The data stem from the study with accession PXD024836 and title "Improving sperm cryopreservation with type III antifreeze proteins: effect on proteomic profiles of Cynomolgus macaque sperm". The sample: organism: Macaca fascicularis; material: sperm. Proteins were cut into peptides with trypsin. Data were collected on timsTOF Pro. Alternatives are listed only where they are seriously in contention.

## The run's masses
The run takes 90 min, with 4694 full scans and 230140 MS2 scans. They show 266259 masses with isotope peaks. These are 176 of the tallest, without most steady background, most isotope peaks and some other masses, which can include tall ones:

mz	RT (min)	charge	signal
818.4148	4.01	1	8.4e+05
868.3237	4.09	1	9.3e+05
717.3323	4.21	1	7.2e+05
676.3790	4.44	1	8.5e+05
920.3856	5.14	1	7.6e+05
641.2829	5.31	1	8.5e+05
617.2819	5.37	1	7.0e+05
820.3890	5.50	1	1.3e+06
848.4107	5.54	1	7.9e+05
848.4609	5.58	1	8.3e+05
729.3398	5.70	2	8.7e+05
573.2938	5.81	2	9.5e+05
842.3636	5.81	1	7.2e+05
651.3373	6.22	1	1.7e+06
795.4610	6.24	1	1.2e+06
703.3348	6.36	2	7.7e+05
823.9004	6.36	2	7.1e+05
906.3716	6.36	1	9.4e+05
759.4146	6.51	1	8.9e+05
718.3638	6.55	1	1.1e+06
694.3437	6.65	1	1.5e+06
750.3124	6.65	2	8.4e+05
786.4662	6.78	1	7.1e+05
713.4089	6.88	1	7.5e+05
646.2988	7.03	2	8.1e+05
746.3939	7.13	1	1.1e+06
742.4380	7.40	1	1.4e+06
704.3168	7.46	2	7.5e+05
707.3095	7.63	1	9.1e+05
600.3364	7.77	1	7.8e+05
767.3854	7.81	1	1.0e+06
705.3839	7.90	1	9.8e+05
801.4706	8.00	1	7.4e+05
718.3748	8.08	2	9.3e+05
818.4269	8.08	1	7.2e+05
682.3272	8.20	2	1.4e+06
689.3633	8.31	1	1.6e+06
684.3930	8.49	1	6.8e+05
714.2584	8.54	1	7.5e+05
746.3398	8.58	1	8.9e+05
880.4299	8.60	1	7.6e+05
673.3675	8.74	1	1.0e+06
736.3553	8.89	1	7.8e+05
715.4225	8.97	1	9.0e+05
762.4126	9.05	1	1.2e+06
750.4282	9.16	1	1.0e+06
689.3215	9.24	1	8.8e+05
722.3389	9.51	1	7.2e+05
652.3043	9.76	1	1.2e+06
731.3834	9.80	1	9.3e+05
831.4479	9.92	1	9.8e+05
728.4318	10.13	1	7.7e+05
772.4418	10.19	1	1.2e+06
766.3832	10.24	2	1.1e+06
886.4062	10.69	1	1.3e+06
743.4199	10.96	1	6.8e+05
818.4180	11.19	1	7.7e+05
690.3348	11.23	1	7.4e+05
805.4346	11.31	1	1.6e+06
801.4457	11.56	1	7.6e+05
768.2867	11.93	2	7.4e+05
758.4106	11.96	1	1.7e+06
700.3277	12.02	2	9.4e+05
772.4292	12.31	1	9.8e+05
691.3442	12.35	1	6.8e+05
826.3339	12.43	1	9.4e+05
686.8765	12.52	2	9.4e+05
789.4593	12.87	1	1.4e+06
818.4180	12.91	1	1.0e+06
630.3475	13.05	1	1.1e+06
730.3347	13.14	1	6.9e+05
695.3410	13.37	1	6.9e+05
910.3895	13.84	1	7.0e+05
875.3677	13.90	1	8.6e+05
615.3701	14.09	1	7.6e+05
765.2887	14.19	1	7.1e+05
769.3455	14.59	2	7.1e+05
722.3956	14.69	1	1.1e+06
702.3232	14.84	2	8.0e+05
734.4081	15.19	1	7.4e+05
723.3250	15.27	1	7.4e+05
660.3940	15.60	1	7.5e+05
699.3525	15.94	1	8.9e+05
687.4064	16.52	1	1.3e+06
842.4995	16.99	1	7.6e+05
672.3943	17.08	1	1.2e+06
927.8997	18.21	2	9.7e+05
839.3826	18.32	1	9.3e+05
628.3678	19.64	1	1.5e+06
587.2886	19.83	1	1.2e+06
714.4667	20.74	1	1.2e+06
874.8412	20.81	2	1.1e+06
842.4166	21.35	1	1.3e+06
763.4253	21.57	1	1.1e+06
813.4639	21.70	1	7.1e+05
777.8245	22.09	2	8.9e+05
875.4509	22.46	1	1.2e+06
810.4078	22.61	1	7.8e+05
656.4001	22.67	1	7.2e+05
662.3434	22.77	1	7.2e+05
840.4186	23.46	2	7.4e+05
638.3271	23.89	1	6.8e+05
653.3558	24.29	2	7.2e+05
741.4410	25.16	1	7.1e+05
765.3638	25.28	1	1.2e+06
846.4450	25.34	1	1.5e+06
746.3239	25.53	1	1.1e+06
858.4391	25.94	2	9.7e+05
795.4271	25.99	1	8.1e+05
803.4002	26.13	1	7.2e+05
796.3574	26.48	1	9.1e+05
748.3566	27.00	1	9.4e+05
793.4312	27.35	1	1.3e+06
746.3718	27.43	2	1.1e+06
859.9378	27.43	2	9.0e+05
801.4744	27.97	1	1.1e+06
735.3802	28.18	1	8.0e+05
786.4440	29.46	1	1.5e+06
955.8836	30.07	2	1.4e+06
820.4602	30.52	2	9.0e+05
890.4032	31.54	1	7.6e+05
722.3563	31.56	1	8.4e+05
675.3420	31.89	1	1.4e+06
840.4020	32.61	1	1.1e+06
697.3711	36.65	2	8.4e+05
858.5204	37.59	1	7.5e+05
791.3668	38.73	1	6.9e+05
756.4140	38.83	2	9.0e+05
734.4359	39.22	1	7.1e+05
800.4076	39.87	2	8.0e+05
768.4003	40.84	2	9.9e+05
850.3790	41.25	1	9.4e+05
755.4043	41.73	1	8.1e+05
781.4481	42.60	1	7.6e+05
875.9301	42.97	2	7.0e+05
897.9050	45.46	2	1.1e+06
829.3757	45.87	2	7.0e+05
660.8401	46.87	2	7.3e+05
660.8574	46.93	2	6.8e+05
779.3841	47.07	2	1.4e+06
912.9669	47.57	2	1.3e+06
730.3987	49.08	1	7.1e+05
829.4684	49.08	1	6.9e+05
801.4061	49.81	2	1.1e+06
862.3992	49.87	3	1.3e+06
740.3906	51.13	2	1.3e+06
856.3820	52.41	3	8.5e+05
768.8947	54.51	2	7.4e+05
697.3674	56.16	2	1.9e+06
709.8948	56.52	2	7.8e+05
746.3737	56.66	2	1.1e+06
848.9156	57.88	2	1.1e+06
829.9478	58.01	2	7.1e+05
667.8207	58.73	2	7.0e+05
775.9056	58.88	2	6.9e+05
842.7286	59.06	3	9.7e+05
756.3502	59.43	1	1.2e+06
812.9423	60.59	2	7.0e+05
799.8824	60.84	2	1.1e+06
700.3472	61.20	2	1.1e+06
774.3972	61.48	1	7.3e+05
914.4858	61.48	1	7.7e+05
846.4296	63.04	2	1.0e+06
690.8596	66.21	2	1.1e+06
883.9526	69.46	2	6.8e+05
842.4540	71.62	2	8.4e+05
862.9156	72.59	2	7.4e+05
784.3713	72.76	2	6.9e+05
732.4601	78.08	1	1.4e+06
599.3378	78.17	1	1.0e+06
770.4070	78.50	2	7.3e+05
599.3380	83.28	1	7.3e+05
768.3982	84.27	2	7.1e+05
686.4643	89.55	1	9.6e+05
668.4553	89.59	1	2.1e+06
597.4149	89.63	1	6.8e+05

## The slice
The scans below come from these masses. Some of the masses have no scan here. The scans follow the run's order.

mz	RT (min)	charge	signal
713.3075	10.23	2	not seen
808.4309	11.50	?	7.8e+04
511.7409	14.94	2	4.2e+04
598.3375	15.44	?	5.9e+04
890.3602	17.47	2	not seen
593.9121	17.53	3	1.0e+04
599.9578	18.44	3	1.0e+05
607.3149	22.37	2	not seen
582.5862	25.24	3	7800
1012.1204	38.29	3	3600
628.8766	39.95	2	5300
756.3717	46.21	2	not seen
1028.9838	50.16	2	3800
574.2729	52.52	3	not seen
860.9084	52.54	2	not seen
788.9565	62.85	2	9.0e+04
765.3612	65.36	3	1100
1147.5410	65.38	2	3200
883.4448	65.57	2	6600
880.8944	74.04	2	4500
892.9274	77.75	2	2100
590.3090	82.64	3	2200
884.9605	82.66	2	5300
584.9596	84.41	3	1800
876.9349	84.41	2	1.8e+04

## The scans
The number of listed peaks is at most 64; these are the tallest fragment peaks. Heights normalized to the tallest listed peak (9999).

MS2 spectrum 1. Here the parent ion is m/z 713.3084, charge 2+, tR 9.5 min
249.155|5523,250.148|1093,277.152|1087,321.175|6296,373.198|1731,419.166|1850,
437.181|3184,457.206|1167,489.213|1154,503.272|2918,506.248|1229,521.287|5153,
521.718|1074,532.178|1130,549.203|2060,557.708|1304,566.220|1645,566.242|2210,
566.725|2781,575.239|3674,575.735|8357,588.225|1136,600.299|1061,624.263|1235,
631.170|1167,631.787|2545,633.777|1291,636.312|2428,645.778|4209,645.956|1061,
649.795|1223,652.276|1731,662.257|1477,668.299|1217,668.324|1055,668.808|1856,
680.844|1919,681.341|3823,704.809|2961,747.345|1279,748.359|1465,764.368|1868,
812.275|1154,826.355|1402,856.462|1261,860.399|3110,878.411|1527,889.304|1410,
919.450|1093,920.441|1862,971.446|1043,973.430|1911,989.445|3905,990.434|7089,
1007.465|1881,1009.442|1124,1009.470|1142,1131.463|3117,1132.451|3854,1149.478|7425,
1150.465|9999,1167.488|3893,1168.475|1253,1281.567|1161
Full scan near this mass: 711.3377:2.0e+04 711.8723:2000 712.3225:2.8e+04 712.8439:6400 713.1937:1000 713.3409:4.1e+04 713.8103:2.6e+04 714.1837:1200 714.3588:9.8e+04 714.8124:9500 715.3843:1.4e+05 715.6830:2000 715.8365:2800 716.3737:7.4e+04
Shortlist: no confident match

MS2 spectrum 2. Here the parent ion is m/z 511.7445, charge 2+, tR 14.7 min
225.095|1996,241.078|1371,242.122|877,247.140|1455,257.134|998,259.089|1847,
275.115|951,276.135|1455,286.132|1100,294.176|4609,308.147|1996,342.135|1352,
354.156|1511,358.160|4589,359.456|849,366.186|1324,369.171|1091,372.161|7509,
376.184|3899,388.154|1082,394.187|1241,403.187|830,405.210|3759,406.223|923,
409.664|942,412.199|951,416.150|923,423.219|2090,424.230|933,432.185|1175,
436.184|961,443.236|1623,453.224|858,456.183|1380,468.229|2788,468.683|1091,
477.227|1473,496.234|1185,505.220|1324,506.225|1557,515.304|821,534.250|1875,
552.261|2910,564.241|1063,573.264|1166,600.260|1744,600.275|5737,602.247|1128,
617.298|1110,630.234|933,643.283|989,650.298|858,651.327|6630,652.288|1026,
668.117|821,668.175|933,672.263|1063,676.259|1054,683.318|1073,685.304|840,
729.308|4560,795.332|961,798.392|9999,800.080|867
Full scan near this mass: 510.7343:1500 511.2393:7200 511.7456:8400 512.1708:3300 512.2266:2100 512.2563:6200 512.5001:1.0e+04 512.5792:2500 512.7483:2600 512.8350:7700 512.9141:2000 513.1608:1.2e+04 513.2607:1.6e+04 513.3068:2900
Shortlist:
- SHFVEEFK - near certain
Assignments:
| m/z | ion |
|---|---|
| 294.176 | y2 |
| 423.219 | y3 |
| 552.261 | y4 |
| 651.327 | y5 |
| 798.392 | y6 |
| 468.229 | y7²⁺ |
| 225.095 | b2 |
| 372.161 | b3 |
| 600.275 | b5 |
| 729.308 | b6 |
| 405.210 | y3-H2O |
| 534.250 | y4-H2O |
| 354.156 | b3-H2O |
| 453.224 | b4-H2O |
| 241.078 | internal EE-H2O |
| 247.140 | internal FV |
| 259.089 | internal EE |
| 376.184 | internal FVE |
| 505.220 | internal FVEE |

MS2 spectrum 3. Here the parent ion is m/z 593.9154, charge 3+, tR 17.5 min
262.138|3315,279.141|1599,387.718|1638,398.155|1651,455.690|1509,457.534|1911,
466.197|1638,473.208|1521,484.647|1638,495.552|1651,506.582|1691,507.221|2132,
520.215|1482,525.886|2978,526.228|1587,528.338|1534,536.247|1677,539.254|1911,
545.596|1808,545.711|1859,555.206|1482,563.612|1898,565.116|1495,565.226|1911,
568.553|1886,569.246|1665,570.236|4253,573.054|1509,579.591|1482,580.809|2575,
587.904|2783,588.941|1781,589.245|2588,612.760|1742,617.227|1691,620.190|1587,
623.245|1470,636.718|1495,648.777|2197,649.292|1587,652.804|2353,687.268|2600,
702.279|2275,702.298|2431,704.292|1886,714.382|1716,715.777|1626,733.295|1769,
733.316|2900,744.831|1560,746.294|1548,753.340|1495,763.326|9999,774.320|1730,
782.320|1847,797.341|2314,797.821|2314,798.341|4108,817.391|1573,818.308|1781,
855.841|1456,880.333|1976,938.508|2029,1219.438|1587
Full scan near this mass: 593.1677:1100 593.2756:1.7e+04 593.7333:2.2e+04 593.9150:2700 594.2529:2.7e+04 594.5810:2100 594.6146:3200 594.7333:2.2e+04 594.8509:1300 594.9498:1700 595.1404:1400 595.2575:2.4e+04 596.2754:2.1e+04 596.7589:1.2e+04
Shortlist:
- ADEC[Carbamidomethyl]KFEHNNC[Carbamidomethyl]LDK - near certain
Assignments:
| m/z | ion |
|---|---|
| 262.138 | y2 |
| 649.292 | y5 |
| 763.326 | y6 |
| 652.804 | y10²⁺ |
| 797.341 | y12²⁺ |
| 570.236 | y13³⁺ |
| 880.333 | b7 |
| 623.245 | b10²⁺ |
| 746.294 | y6-NH3 |
| 733.295 | b6-H2O |
| 587.904 | precursor-H2O³⁺ |

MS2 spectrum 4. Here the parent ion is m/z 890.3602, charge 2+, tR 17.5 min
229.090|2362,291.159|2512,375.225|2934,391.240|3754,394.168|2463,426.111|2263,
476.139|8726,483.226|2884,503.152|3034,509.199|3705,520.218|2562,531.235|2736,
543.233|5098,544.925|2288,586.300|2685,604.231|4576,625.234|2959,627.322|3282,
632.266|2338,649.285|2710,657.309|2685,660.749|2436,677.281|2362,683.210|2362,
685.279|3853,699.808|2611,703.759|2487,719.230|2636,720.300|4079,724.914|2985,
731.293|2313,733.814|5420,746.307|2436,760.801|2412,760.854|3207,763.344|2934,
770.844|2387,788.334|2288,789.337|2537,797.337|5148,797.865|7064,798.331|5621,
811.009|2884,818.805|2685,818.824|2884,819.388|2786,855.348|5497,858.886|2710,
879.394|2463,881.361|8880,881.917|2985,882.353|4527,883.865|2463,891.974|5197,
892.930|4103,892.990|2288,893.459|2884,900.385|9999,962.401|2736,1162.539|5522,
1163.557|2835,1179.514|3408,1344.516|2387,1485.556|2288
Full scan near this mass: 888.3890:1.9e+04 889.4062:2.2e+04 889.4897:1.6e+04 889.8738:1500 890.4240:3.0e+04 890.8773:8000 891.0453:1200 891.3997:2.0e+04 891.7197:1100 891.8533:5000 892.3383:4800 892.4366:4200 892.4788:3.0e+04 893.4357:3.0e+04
Same neutral mass as scan 3, in a different charge state and at about the same time. The peaks in common include scan 3's y5, y6 and y12²⁺.
Shortlist:
- ADEC[Carbamidomethyl]KFEHNNC[Carbamidomethyl]LDK - near certain
Assignments:
| m/z | ion |
|---|---|
| 375.225 | y3 |
| 649.285 | y5 |
| 763.344 | y6 |
| 900.385 | y7 |
| 797.337 | y12²⁺ |
| 476.139 | b4 |
| 604.231 | b5 |
| 509.199 | b8²⁺ |
| 632.266 | y5-NH3 |
| 746.307 | y6-NH3 |
| 788.334 | y12-H2O²⁺ |
| 881.361 | precursor-H2O²⁺ |

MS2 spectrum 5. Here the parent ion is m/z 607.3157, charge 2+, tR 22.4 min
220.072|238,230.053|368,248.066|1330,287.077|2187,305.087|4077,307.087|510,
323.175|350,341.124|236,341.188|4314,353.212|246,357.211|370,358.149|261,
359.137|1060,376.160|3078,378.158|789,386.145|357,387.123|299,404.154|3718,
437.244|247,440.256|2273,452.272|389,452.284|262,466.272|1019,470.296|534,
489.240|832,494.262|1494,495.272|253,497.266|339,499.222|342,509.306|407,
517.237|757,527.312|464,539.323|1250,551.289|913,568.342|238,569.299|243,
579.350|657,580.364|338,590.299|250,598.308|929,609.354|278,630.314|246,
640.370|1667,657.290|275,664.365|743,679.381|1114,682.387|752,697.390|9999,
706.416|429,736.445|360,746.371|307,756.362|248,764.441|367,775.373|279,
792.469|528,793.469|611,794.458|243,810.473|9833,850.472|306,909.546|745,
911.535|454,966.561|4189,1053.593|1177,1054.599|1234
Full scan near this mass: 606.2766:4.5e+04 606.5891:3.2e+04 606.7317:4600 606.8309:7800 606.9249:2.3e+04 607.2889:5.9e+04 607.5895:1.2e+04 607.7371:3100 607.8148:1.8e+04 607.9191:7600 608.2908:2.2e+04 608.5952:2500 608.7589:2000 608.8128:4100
Shortlist:
- C[Carbamidomethyl]SGVLGTVVHGK - near certain
Assignments:
| m/z | ion |
|---|---|
| 341.188 | y3 |
| 440.256 | y4 |
| 539.323 | y5 |
| 640.370 | y6 |
| 697.390 | y7 |
| 810.473 | y8 |
| 909.546 | y9 |
| 966.561 | y10 |
| 1053.593 | y11 |
| 248.066 | b2 |
| 305.087 | b3 |
| 404.154 | b4 |
| 517.237 | b5 |
| 679.381 | y7-H2O |
| 792.469 | y8-H2O |
| 230.053 | b2-H2O |
| 287.077 | b3-H2O |
| 386.145 | b4-H2O |
| 499.222 | b5-H2O |
| 657.290 | b7-H2O |
| 756.362 | b8-H2O |
| 220.072 | a2 |
| 376.160 | a4 |
| 489.240 | a5 |
| 598.308 | precursor-H2O²⁺ |
| 357.211 | internal SGVL |
| 437.244 | internal TVVH |
| 1054.599 | y11 iso1 |

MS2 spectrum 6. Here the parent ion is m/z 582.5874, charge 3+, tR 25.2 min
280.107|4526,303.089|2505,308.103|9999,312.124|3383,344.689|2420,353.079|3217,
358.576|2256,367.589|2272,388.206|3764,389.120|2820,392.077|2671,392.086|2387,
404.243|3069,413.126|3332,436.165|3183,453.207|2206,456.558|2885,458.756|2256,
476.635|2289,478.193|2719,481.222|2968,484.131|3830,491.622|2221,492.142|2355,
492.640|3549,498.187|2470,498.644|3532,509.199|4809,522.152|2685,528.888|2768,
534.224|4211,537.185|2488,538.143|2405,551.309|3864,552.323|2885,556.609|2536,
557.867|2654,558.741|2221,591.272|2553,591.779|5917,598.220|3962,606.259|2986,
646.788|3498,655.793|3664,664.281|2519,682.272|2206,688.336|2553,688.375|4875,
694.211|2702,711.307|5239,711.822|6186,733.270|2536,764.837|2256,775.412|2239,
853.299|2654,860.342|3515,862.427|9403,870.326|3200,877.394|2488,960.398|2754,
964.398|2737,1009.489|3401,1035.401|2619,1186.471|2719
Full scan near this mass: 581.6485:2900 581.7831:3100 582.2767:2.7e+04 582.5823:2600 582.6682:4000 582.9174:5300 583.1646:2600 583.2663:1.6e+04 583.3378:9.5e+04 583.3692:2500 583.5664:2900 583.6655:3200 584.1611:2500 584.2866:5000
Shortlist:
- FC[Carbamidomethyl]QEN[Deamidated]GFSSHFVSAK - very likely
Assignments:
| m/z | ion |
|---|---|
| 404.243 | y4 |
| 551.309 | y5 |
| 688.375 | y6 |
| 344.689 | y6²⁺ |
| 775.412 | y7 |
| 388.206 | y7²⁺ |
| 862.427 | y8 |
| 1009.489 | y9 |
| 591.272 | y11²⁺ |
| 655.793 | y12²⁺ |
| 308.103 | b2 |
| 436.165 | b3 |
| 598.220 | b10²⁺ |
| 646.788 | y12-H2O²⁺ |
| 711.307 | y13-NH3²⁺ |
| 280.107 | a2 |
| 312.124 | internal SSH |

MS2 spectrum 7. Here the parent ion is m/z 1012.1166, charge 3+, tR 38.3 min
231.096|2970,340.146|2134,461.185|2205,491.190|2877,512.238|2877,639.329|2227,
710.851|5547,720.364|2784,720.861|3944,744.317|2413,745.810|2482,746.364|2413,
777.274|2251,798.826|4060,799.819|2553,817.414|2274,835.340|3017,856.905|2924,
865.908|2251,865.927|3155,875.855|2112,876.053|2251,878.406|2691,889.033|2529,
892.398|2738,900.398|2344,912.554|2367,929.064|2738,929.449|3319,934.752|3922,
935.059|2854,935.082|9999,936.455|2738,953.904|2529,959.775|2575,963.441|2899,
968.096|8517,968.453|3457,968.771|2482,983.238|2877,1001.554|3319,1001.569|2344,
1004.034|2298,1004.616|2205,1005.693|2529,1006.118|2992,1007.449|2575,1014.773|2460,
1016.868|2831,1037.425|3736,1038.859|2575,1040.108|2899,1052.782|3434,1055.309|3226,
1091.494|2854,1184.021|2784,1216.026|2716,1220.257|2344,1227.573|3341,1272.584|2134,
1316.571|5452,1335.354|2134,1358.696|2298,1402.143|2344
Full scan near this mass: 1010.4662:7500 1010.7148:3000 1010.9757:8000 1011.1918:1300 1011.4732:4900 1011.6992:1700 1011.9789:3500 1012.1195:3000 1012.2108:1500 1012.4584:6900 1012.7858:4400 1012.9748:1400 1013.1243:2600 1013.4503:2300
Shortlist:
- LYQGGC[Carbamidomethyl]TGPAC[Carbamidomethyl]GTGYAPGRPAT[Dehydrated]GPTIEEVD - long shot
- LYQGGC[Carbamidomethyl]TGPAC[Carbamidomethyl]GTGYAPGRPATGPT[Dehydrated]IEEVD - long shot
Assignments under the best match:
| m/z | ion |
|---|---|
| 491.190 | y4 |
| 710.851 | y14²⁺ |
| 746.364 | y15²⁺ |
| 1216.026 | b25²⁺ |
| 1272.584 | b26²⁺ |
| 953.904 | b19-H2O²⁺ |
| 1006.118 | precursor-H2O³⁺ |

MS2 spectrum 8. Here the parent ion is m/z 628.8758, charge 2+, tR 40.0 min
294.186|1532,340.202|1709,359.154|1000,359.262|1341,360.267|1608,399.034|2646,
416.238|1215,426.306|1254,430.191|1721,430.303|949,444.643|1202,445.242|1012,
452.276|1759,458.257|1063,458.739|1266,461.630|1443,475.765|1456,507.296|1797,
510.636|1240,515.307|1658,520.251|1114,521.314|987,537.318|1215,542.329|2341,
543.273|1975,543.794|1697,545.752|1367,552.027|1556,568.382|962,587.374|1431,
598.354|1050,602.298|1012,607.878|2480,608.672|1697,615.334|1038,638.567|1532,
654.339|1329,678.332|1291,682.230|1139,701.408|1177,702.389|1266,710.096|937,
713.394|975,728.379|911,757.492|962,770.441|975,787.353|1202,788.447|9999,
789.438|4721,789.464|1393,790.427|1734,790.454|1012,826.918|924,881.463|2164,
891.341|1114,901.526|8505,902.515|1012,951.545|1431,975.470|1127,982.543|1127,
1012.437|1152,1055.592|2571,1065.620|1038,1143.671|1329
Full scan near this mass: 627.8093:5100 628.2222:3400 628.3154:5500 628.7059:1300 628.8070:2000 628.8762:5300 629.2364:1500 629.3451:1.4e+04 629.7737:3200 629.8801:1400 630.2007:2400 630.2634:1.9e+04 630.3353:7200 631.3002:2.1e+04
Shortlist:
- LAK[Carbamyl]LSDGVAVLK - very likely
Assignments:
| m/z | ion |
|---|---|
| 359.262 | y3 |
| 430.303 | y4 |
| 701.408 | y7 |
| 788.447 | y8 |
| 901.526 | y9 |
| 1143.671 | y11 |
| 728.379 | b7 |
| 770.441 | y8-H2O |
| 1055.592 | y10-NH3 |
| 452.276 | b4-NH3 |
| 654.339 | b6-NH3 |
| 881.463 | b9-NH3 |
| 359.154 | internal SDGV |

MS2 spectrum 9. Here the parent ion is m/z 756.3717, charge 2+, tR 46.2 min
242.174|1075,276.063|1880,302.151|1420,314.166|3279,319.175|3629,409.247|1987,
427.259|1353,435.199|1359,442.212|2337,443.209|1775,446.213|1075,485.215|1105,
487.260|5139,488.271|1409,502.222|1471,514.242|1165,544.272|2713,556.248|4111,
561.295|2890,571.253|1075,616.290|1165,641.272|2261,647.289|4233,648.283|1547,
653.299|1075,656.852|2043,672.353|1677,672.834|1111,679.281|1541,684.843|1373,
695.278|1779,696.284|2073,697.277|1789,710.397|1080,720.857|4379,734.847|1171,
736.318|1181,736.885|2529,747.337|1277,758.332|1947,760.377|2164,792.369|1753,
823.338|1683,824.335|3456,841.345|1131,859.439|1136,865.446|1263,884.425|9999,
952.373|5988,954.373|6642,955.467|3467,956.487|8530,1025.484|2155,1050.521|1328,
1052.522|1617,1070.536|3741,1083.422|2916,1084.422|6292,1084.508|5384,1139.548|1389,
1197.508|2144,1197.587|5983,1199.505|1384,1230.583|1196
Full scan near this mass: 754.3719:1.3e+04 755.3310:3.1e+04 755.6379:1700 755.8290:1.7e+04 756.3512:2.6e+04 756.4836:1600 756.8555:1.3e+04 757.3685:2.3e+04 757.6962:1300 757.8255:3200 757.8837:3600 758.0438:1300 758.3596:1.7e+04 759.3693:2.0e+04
Shortlist:
- APIC[Carbamidomethyl]NPVLC[Carbamidomethyl]PWGK - near certain
Assignments:
| m/z | ion |
|---|---|
| 487.260 | y4 |
| 647.289 | y5 |
| 760.377 | y6 |
| 859.439 | y7 |
| 956.487 | y8 |
| 1070.536 | y9 |
| 1230.583 | y10 |
| 720.857 | y12²⁺ |
| 442.212 | b4 |
| 556.248 | b5 |
| 653.299 | b6 |
| 865.446 | b8 |
| 1025.484 | b9 |
| 485.215 | internal PIC[Carbamidomethyl]N |

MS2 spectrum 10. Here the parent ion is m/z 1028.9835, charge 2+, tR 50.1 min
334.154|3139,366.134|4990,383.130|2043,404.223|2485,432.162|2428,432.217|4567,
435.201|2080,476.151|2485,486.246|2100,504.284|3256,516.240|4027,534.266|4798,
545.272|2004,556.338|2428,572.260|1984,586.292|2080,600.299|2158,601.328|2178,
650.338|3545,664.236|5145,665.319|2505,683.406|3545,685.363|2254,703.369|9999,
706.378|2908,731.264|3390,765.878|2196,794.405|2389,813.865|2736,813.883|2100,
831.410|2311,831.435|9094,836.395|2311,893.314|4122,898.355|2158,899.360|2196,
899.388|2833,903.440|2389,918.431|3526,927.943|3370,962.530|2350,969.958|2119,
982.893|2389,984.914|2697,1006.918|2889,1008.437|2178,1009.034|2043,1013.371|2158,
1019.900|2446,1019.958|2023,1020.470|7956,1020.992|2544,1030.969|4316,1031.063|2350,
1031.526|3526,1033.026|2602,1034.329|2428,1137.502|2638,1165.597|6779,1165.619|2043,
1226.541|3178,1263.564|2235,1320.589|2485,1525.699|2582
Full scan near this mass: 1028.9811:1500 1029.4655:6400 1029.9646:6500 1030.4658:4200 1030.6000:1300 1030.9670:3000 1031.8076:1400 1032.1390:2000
Shortlist:
- GFQVTGLQSDTEGSFQDLK - very likely
Assignments:
| m/z | ion |
|---|---|
| 650.338 | y5 |
| 794.405 | y7 |
| 1226.541 | y11 |
| 432.217 | b4 |
| 703.369 | b7 |
| 831.435 | b8 |
| 1263.564 | b12 |
| 1320.589 | b13 |
| 486.246 | y4-NH3 |
| 918.431 | y17-NH3²⁺ |
| 516.240 | b5-NH3 |
| 685.363 | b7-H2O |
| 404.223 | a4 |
| 1019.958 | precursor-H2O²⁺ |
| 1020.470 | precursor-NH3²⁺ |

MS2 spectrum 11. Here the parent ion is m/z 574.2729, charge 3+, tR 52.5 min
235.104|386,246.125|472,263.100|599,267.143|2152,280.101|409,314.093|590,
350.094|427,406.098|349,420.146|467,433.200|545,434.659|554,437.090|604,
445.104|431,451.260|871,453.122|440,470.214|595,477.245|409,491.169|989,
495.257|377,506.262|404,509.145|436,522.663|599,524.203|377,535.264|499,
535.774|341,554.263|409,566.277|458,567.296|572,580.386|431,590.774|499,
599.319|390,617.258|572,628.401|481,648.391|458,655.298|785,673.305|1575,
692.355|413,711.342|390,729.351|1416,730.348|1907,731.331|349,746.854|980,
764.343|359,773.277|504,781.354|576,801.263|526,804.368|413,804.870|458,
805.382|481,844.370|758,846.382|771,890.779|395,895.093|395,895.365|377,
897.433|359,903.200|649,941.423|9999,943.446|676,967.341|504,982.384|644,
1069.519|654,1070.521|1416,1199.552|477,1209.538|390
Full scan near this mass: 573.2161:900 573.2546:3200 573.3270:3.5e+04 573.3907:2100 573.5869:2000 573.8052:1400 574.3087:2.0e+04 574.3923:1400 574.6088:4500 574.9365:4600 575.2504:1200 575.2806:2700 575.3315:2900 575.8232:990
Shortlist:
- LDFFEKPDYDYLR - near certain
Assignments:
| m/z | ion |
|---|---|
| 451.260 | y3 |
| 566.277 | y4 |
| 729.351 | y5 |
| 844.370 | y6 |
| 941.423 | y7 |
| 1069.519 | y8 |
| 535.264 | y8²⁺ |
| 673.305 | y10²⁺ |
| 746.854 | y11²⁺ |
| 804.368 | y12²⁺ |
| 711.342 | y5-H2O |
| 590.774 | y9-H2O²⁺ |
| 491.169 | internal PDYD |
| 804.870 | y12²⁺ iso1 |

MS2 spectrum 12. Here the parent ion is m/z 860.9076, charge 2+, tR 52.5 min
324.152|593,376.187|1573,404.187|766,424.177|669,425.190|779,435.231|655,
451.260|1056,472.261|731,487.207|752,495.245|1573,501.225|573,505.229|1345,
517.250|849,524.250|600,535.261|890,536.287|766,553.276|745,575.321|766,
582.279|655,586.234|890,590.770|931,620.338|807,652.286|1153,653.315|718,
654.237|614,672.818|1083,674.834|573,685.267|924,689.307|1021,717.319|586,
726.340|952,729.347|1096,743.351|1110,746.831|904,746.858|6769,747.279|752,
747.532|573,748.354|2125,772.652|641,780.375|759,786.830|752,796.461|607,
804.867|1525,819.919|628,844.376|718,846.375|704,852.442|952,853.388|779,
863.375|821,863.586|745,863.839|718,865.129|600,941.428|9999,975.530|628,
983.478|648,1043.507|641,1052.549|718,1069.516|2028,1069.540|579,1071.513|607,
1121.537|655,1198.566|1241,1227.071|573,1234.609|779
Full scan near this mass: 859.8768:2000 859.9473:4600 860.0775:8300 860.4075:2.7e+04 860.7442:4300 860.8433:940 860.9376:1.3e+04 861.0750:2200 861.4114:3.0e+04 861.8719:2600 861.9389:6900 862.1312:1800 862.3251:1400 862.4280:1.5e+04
The same neutral mass as scan 11, at another charge and at about the same time. Shared peaks include scan 11's y3, y5, y6, y7, y8, y8²⁺ and y11²⁺.
Shortlist:
- LDFFEKPDYDYLR - near certain
Assignments:
| m/z | ion |
|---|---|
| 451.260 | y3 |
| 729.347 | y5 |
| 844.376 | y6 |
| 941.428 | y7 |
| 1069.540 | y8 |
| 535.261 | y8²⁺ |
| 1198.566 | y9 |
| 746.858 | y11²⁺ |
| 376.187 | b3 |
| 652.286 | b5 |
| 780.375 | b6 |
| 717.319 | b11²⁺ |
| 590.770 | y9-H2O²⁺ |
| 654.237 | internal PDYDY |

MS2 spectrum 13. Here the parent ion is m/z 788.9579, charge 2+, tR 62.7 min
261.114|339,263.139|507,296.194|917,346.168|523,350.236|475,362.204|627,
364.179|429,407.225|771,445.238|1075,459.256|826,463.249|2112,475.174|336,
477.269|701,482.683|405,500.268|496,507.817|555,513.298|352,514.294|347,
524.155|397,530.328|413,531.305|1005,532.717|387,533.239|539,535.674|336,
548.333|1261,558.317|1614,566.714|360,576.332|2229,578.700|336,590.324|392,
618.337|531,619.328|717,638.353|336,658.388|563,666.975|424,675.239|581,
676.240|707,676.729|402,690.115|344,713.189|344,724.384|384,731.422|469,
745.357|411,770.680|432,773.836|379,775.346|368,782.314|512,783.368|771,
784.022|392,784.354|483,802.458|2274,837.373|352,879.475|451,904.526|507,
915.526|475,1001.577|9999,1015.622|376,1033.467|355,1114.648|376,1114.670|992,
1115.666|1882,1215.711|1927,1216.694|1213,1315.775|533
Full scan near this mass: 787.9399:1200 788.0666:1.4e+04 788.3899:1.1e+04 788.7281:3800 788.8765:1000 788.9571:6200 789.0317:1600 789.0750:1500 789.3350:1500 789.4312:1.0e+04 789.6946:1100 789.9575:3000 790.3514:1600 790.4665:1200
Shortlist:
- VYVTLPETTVTLLK - very likely
Assignments:
| m/z | ion |
|---|---|
| 904.526 | y8 |
| 1001.577 | y9 |
| 1114.670 | y10 |
| 1215.711 | y11 |
| 263.139 | b2 |
| 362.204 | b3 |
| 463.249 | b4 |
| 576.332 | b5 |
| 445.238 | b4-H2O |
| 558.317 | b5-H2O |
| 477.269 | internal YVTL |

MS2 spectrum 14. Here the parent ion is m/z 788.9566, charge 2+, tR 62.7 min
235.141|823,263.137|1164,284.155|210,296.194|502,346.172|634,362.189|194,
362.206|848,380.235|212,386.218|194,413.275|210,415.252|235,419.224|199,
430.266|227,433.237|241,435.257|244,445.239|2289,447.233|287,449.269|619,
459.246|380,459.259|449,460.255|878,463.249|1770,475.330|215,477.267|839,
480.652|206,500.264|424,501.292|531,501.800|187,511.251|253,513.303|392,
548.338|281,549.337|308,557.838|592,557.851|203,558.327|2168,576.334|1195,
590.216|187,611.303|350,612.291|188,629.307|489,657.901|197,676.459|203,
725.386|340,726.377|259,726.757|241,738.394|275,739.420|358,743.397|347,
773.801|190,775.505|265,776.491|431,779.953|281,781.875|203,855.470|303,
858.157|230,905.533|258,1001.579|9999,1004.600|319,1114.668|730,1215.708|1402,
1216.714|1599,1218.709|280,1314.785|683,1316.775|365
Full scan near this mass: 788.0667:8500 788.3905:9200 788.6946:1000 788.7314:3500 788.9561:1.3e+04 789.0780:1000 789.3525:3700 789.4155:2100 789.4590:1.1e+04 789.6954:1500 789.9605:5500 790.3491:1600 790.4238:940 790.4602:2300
Same precursor as scan 13 and at about the same time. Recurring here: scan 13's b2, b3, b4, b5, y9, y10 and y11.
Shortlist:
- VYVTLPETTVTLLK - very likely
Assignments:
| m/z | ion |
|---|---|
| 775.505 | y7 |
| 1001.579 | y9 |
| 501.292 | y9²⁺ |
| 1114.668 | y10 |
| 557.838 | y10²⁺ |
| 1215.708 | y11 |
| 1314.785 | y12 |
| 657.901 | y12²⁺ |
| 739.420 | y13²⁺ |
| 263.137 | b2 |
| 362.206 | b3 |
| 463.249 | b4 |
| 576.334 | b5 |
| 549.337 | y10-NH3²⁺ |
| 445.239 | b4-H2O |
| 558.327 | b5-H2O |
| 235.141 | a2 |
| 435.257 | a4 |
| 548.338 | a5 |
| 779.953 | precursor-H2O²⁺ |
| 415.252 | internal TVTL |
| 477.267 | internal YVTL |
| 629.307 | internal PETTVT |
| 1216.714 | y11 iso1 |

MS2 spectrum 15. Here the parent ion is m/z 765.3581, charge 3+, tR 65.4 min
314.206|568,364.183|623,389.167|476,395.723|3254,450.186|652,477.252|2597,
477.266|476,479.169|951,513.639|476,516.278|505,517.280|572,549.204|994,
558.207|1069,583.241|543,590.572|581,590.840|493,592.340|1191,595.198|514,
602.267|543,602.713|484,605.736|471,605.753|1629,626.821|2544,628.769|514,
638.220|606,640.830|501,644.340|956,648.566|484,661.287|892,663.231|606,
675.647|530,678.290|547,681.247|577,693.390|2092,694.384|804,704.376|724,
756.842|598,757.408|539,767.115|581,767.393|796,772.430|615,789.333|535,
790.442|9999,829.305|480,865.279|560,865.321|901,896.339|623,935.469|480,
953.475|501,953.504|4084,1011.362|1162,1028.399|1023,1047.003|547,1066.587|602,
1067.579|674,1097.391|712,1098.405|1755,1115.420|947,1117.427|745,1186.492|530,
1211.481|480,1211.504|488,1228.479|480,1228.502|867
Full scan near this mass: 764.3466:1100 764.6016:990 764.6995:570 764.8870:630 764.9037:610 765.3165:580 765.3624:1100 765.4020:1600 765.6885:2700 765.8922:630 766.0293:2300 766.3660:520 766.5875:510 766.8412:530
Shortlist:
- SNYGEEGGAYSLLYPTVFAQK - very likely
Assignments:
| m/z | ion |
|---|---|
| 592.340 | y5 |
| 693.390 | y6 |
| 790.442 | y7 |
| 395.723 | y7²⁺ |
| 953.504 | y8 |
| 477.252 | y8²⁺ |
| 1066.587 | y9 |
| 1047.003 | y19²⁺ |
| 865.321 | b9 |
| 1028.399 | b10 |
| 1115.420 | b11 |
| 1228.502 | b12 |
| 772.430 | y7-H2O |
| 663.231 | b6-NH3 |
| 1011.362 | b10-NH3 |
| 1098.405 | b11-NH3 |
| 1211.481 | b12-NH3 |
| 314.206 | internal SLL |
| 364.183 | internal YSL |
| 477.266 | internal YSLL |
| 516.278 | internal PTVFA |
| 644.340 | internal PTVFAQ |

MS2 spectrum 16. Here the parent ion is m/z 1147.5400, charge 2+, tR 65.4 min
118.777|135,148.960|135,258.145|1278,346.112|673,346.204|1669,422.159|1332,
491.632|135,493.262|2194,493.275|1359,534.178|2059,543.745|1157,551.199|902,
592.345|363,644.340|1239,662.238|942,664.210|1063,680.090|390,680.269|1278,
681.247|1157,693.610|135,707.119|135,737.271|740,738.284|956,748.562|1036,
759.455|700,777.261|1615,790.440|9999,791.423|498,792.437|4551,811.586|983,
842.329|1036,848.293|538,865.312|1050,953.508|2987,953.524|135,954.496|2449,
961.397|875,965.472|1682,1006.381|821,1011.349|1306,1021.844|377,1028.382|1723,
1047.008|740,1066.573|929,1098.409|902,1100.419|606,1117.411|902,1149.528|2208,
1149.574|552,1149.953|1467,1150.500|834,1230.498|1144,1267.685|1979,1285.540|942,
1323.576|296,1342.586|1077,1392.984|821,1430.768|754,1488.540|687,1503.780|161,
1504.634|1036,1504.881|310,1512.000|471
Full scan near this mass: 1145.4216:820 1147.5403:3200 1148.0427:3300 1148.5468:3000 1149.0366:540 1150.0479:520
The same neutral mass as scan 15, in a different charge state and at about the same time. Recurring here: that scan's b9, b10, y5, y7, y8, y9 and y19²⁺.
Shortlist:
- SNYGEEGGAYSLLYPTVFAQK - near certain
Assignments:
| m/z | ion |
|---|---|
| 346.204 | y3 |
| 493.275 | y4 |
| 592.345 | y5 |
| 790.440 | y7 |
| 953.508 | y8 |
| 1066.573 | y9 |
| 965.472 | y18²⁺ |
| 1047.008 | y19²⁺ |
| 422.159 | b4 |
| 551.199 | b5 |
| 737.271 | b7 |
| 865.312 | b9 |
| 1028.382 | b10 |
| 1504.634 | b14 |
| 258.145 | y2-NH3 |
| 534.178 | b5-NH3 |
| 662.238 | b6-H2O |
| 777.261 | b8-NH3 |
| 848.293 | b9-NH3 |
| 1011.349 | b10-NH3 |
| 1098.409 | b11-NH3 |
| 1323.576 | b13-H2O |

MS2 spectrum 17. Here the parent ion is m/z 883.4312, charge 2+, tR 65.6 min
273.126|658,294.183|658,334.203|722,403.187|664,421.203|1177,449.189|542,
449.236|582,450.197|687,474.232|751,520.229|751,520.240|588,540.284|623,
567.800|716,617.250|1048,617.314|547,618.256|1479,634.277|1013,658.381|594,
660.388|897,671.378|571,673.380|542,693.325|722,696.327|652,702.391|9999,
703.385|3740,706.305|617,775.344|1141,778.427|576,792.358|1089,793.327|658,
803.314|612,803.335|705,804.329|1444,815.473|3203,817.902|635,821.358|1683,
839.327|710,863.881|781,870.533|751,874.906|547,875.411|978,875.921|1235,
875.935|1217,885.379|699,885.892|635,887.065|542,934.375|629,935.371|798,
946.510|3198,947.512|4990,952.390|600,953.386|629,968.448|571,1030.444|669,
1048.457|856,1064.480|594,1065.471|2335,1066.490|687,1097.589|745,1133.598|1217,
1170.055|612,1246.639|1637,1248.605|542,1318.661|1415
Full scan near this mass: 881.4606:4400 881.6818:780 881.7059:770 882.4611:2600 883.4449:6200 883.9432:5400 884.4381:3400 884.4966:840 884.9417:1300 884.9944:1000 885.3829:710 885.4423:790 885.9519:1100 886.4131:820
Shortlist:
- YGDLANWMIPGK[Carbamyl]MVK - long shot
- YGDLANWMIPGKMVK[Carbamyl] - long shot
Assignments under the best match:
| m/z | ion |
|---|---|
| 702.391 | y6 |
| 815.473 | y7 |
| 946.510 | y8 |
| 1246.639 | y10 |
| 520.240 | b5 |
| 634.277 | b6 |
| 1064.480 | b9 |
| 617.250 | b6-NH3 |
| 803.335 | b7-NH3 |
| 934.375 | b8-NH3 |

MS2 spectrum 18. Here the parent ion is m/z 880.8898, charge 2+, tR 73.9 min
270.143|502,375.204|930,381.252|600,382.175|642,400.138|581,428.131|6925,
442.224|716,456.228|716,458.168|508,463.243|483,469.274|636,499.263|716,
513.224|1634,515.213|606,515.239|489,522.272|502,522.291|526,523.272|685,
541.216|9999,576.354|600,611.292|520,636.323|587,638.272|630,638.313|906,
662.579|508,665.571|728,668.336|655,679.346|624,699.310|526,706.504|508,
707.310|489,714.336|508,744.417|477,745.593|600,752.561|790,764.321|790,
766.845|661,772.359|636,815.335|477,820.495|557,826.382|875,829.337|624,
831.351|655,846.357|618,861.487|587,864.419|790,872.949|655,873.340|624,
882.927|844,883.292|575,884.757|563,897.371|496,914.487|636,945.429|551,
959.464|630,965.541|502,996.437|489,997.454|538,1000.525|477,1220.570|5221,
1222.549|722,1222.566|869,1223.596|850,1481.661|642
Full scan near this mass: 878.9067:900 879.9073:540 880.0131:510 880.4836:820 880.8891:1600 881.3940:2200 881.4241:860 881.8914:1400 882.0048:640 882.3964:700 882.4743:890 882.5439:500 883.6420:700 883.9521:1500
Shortlist:
- C[Pyro-carbamidomethyl]FHIPC[Carbamidomethyl]VVENFPMK - likely
Assignments:
| m/z | ion |
|---|---|
| 375.204 | y3 |
| 522.272 | y4 |
| 636.323 | y5 |
| 864.419 | y7 |
| 1220.570 | y10 |
| 428.131 | b3 |
| 541.216 | b4 |
| 638.272 | b5 |
| 897.371 | b7 |
| 996.437 | b8 |
| 400.138 | a3 |
| 513.224 | a4 |
| 442.224 | internal VVEN |
| 456.228 | internal PC[Carbamidomethyl]VV |
| 699.310 | internal PC[Carbamidomethyl]VVEN |

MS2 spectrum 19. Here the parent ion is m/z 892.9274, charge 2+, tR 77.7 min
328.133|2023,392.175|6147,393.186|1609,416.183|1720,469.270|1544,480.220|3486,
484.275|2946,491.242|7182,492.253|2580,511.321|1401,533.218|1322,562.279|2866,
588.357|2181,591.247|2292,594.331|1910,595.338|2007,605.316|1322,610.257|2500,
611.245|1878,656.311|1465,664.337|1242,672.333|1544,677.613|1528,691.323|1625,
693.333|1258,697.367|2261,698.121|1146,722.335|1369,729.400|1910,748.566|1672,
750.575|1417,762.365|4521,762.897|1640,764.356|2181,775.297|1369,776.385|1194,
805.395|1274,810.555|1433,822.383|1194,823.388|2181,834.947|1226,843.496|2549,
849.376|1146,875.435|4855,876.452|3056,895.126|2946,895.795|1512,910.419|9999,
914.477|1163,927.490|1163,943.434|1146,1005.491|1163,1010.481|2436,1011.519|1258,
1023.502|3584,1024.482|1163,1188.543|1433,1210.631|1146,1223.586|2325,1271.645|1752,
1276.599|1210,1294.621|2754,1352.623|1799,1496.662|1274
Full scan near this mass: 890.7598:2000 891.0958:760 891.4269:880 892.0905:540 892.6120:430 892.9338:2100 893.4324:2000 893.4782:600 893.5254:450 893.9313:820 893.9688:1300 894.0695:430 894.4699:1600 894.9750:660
Shortlist:
- DLYVAEALSTLESW[Dioxidation]R - very likely
Assignments:
| m/z | ion |
|---|---|
| 393.186 | y2 |
| 480.220 | y3 |
| 722.335 | y5 |
| 823.388 | y6 |
| 910.419 | y7 |
| 1023.502 | y8 |
| 1223.586 | y10 |
| 1294.621 | y11 |
| 392.175 | b3 |
| 491.242 | b4 |
| 562.279 | b5 |
| 691.323 | b6 |
| 762.365 | b7 |
| 875.435 | b8 |
| 591.247 | y4-H2O |
| 805.395 | y6-H2O |
| 1005.491 | y8-H2O |
| 1276.599 | y11-H2O |

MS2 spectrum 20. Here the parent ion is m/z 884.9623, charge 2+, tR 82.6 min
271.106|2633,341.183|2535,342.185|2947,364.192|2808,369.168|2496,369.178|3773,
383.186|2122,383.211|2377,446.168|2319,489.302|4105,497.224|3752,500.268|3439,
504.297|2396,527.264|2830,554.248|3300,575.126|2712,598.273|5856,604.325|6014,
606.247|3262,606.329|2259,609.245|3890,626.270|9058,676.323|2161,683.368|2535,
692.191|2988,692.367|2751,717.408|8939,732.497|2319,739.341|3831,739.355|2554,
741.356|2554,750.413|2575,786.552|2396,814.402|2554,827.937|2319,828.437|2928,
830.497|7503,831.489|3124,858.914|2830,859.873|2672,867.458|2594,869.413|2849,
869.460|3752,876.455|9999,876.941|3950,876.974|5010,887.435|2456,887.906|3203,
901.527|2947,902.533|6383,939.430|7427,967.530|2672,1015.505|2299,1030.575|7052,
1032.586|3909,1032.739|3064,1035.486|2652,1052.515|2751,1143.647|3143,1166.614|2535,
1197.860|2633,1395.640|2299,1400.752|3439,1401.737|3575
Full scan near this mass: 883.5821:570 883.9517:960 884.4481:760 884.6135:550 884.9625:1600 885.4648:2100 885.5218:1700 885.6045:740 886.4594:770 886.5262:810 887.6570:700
Shortlist:
- DPGVQELEALIDTIQK - near certain
Assignments:
| m/z | ion |
|---|---|
| 489.302 | y4 |
| 604.325 | y5 |
| 717.408 | y6 |
| 830.497 | y7 |
| 901.527 | y8 |
| 1030.575 | y9 |
| 1143.647 | y10 |
| 1400.752 | y12 |
| 750.413 | y13²⁺ |
| 369.178 | b4 |
| 497.224 | b5 |
| 626.270 | b6 |
| 739.355 | b7 |
| 939.430 | b9 |
| 1052.515 | b10 |
| 692.367 | y12-NH3²⁺ |
| 609.245 | b6-NH3 |
| 1035.486 | b10-NH3 |
| 876.455 | precursor-NH3²⁺ |

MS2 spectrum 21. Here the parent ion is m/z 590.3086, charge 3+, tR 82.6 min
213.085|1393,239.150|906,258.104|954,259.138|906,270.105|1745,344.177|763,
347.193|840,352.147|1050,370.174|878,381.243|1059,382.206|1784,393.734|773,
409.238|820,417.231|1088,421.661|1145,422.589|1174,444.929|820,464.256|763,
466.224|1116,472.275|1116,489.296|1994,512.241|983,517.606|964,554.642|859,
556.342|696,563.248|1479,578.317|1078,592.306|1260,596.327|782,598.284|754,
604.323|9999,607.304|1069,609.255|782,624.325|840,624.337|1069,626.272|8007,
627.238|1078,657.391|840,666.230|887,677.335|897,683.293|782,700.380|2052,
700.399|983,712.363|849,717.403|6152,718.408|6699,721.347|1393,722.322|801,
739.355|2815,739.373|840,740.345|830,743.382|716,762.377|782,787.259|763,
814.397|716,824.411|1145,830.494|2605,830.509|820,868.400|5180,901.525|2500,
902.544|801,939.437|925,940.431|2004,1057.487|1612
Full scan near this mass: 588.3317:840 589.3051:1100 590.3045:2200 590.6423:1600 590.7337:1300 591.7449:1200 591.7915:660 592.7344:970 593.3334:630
Same neutral mass as scan 20, in a different charge state and at about the same time. The peaks in common include scan 20's b6, b7, b9, y4, y5, y6, y7 and y8.
Shortlist:
- DPGVQELEALIDTIQK - near certain
Assignments:
| m/z | ion |
|---|---|
| 489.296 | y4 |
| 604.323 | y5 |
| 717.403 | y6 |
| 830.494 | y7 |
| 901.525 | y8 |
| 213.085 | b2 |
| 270.105 | b3 |
| 626.272 | b6 |
| 739.355 | b7 |
| 868.400 | b8 |
| 939.437 | b9 |
| 472.275 | y4-NH3 |
| 700.380 | y6-NH3 |
| 609.255 | b6-NH3 |
| 721.347 | b7-H2O |
| 722.322 | b7-NH3 |
| 258.104 | internal QE |
| 382.206 | internal PGVQ |
| 624.325 | internal PGVQEL |

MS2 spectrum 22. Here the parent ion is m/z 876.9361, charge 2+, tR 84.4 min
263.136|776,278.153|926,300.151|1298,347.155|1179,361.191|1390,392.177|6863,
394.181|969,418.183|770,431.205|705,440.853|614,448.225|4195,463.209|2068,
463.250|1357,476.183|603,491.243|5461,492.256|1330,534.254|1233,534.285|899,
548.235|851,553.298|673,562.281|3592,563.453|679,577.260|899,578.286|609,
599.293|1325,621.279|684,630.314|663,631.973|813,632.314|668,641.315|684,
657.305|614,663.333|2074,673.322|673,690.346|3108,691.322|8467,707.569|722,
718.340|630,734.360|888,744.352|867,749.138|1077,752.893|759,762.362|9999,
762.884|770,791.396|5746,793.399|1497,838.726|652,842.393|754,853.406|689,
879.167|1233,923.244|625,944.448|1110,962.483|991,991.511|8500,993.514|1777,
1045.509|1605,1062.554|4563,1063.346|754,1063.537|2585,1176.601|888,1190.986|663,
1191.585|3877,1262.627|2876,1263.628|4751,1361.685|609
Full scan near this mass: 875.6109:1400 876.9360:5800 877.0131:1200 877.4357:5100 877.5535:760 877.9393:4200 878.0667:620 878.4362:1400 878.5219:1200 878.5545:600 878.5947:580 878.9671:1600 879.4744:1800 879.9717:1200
Compared with scan 19, the neutral mass is about 31.98 Da lighter. Recurring here: that scan's b3, b4, b5, b6 and b7. Shifted by that mass: scan 19's y5 to 690.346, y6 to 791.396, y8 to 991.511, y10 to 1191.585, y11 to 1262.627.
Shortlist:
- DLYVAEALSTLESWR - near certain
Assignments:
| m/z | ion |
|---|---|
| 361.191 | y2 |
| 448.225 | y3 |
| 577.260 | y4 |
| 690.346 | y5 |
| 791.396 | y6 |
| 991.511 | y8 |
| 1062.554 | y9 |
| 1191.585 | y10 |
| 1262.627 | y11 |
| 1361.685 | y12 |
| 762.884 | y13²⁺ |
| 392.177 | b3 |
| 491.243 | b4 |
| 562.281 | b5 |
| 691.322 | b6 |
| 762.362 | b7 |
| 962.483 | b9 |
| 1063.537 | b10 |
| 1176.601 | b11 |
| 431.205 | y3-NH3 |
| 673.322 | b6-H2O |
| 744.352 | b7-H2O |
| 944.448 | b9-H2O |
| 1045.509 | b10-H2O |
| 463.250 | a4 |
| 534.285 | a5 |
| 734.360 | a7 |
| 263.136 | internal YV |
| 300.151 | internal VAE |

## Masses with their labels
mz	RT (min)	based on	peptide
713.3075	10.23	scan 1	no label
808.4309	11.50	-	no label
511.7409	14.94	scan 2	SHFVEEFK
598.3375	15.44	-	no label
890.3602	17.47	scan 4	ADEC[Carbamidomethyl]KFEHNNC[Carbamidomethyl]LDK
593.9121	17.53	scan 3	ADEC[Carbamidomethyl]KFEHNNC[Carbamidomethyl]LDK
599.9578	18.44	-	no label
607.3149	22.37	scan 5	C[Carbamidomethyl]SGVLGTVVHGK
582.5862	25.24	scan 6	FC[Carbamidomethyl]QEN[Deamidated]GFSSHFVSAK
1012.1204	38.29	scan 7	LYQGGC[Carbamidomethyl]TGPAC[Carbamidomethyl]GTGYAPGRPAT[Dehydrated]GPTIEEVD (only a guess)
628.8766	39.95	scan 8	LAK[Carbamyl]LSDGVAVLK
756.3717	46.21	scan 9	APIC[Carbamidomethyl]NPVLC[Carbamidomethyl]PWGK
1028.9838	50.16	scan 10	GFQVTGLQSDTEGSFQDLK
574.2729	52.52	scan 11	LDFFEKPDYDYLR
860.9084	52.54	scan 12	LDFFEKPDYDYLR
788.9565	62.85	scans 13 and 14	VYVTLPETTVTLLK
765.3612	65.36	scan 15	SNYGEEGGAYSLLYPTVFAQK
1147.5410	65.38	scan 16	SNYGEEGGAYSLLYPTVFAQK
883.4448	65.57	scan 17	YGDLANWMIPGK[Carbamyl]MVK (only a guess)
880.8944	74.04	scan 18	C[Pyro-carbamidomethyl]FHIPC[Carbamidomethyl]VVENFPMK (uncertain)
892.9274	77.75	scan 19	DLYVAEALSTLESW[Dioxidation]R
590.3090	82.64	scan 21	DPGVQELEALIDTIQK
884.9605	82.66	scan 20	DPGVQELEALIDTIQK
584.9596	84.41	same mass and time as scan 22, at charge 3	DLYVAEALSTLESWR
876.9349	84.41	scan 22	DLYVAEALSTLESWR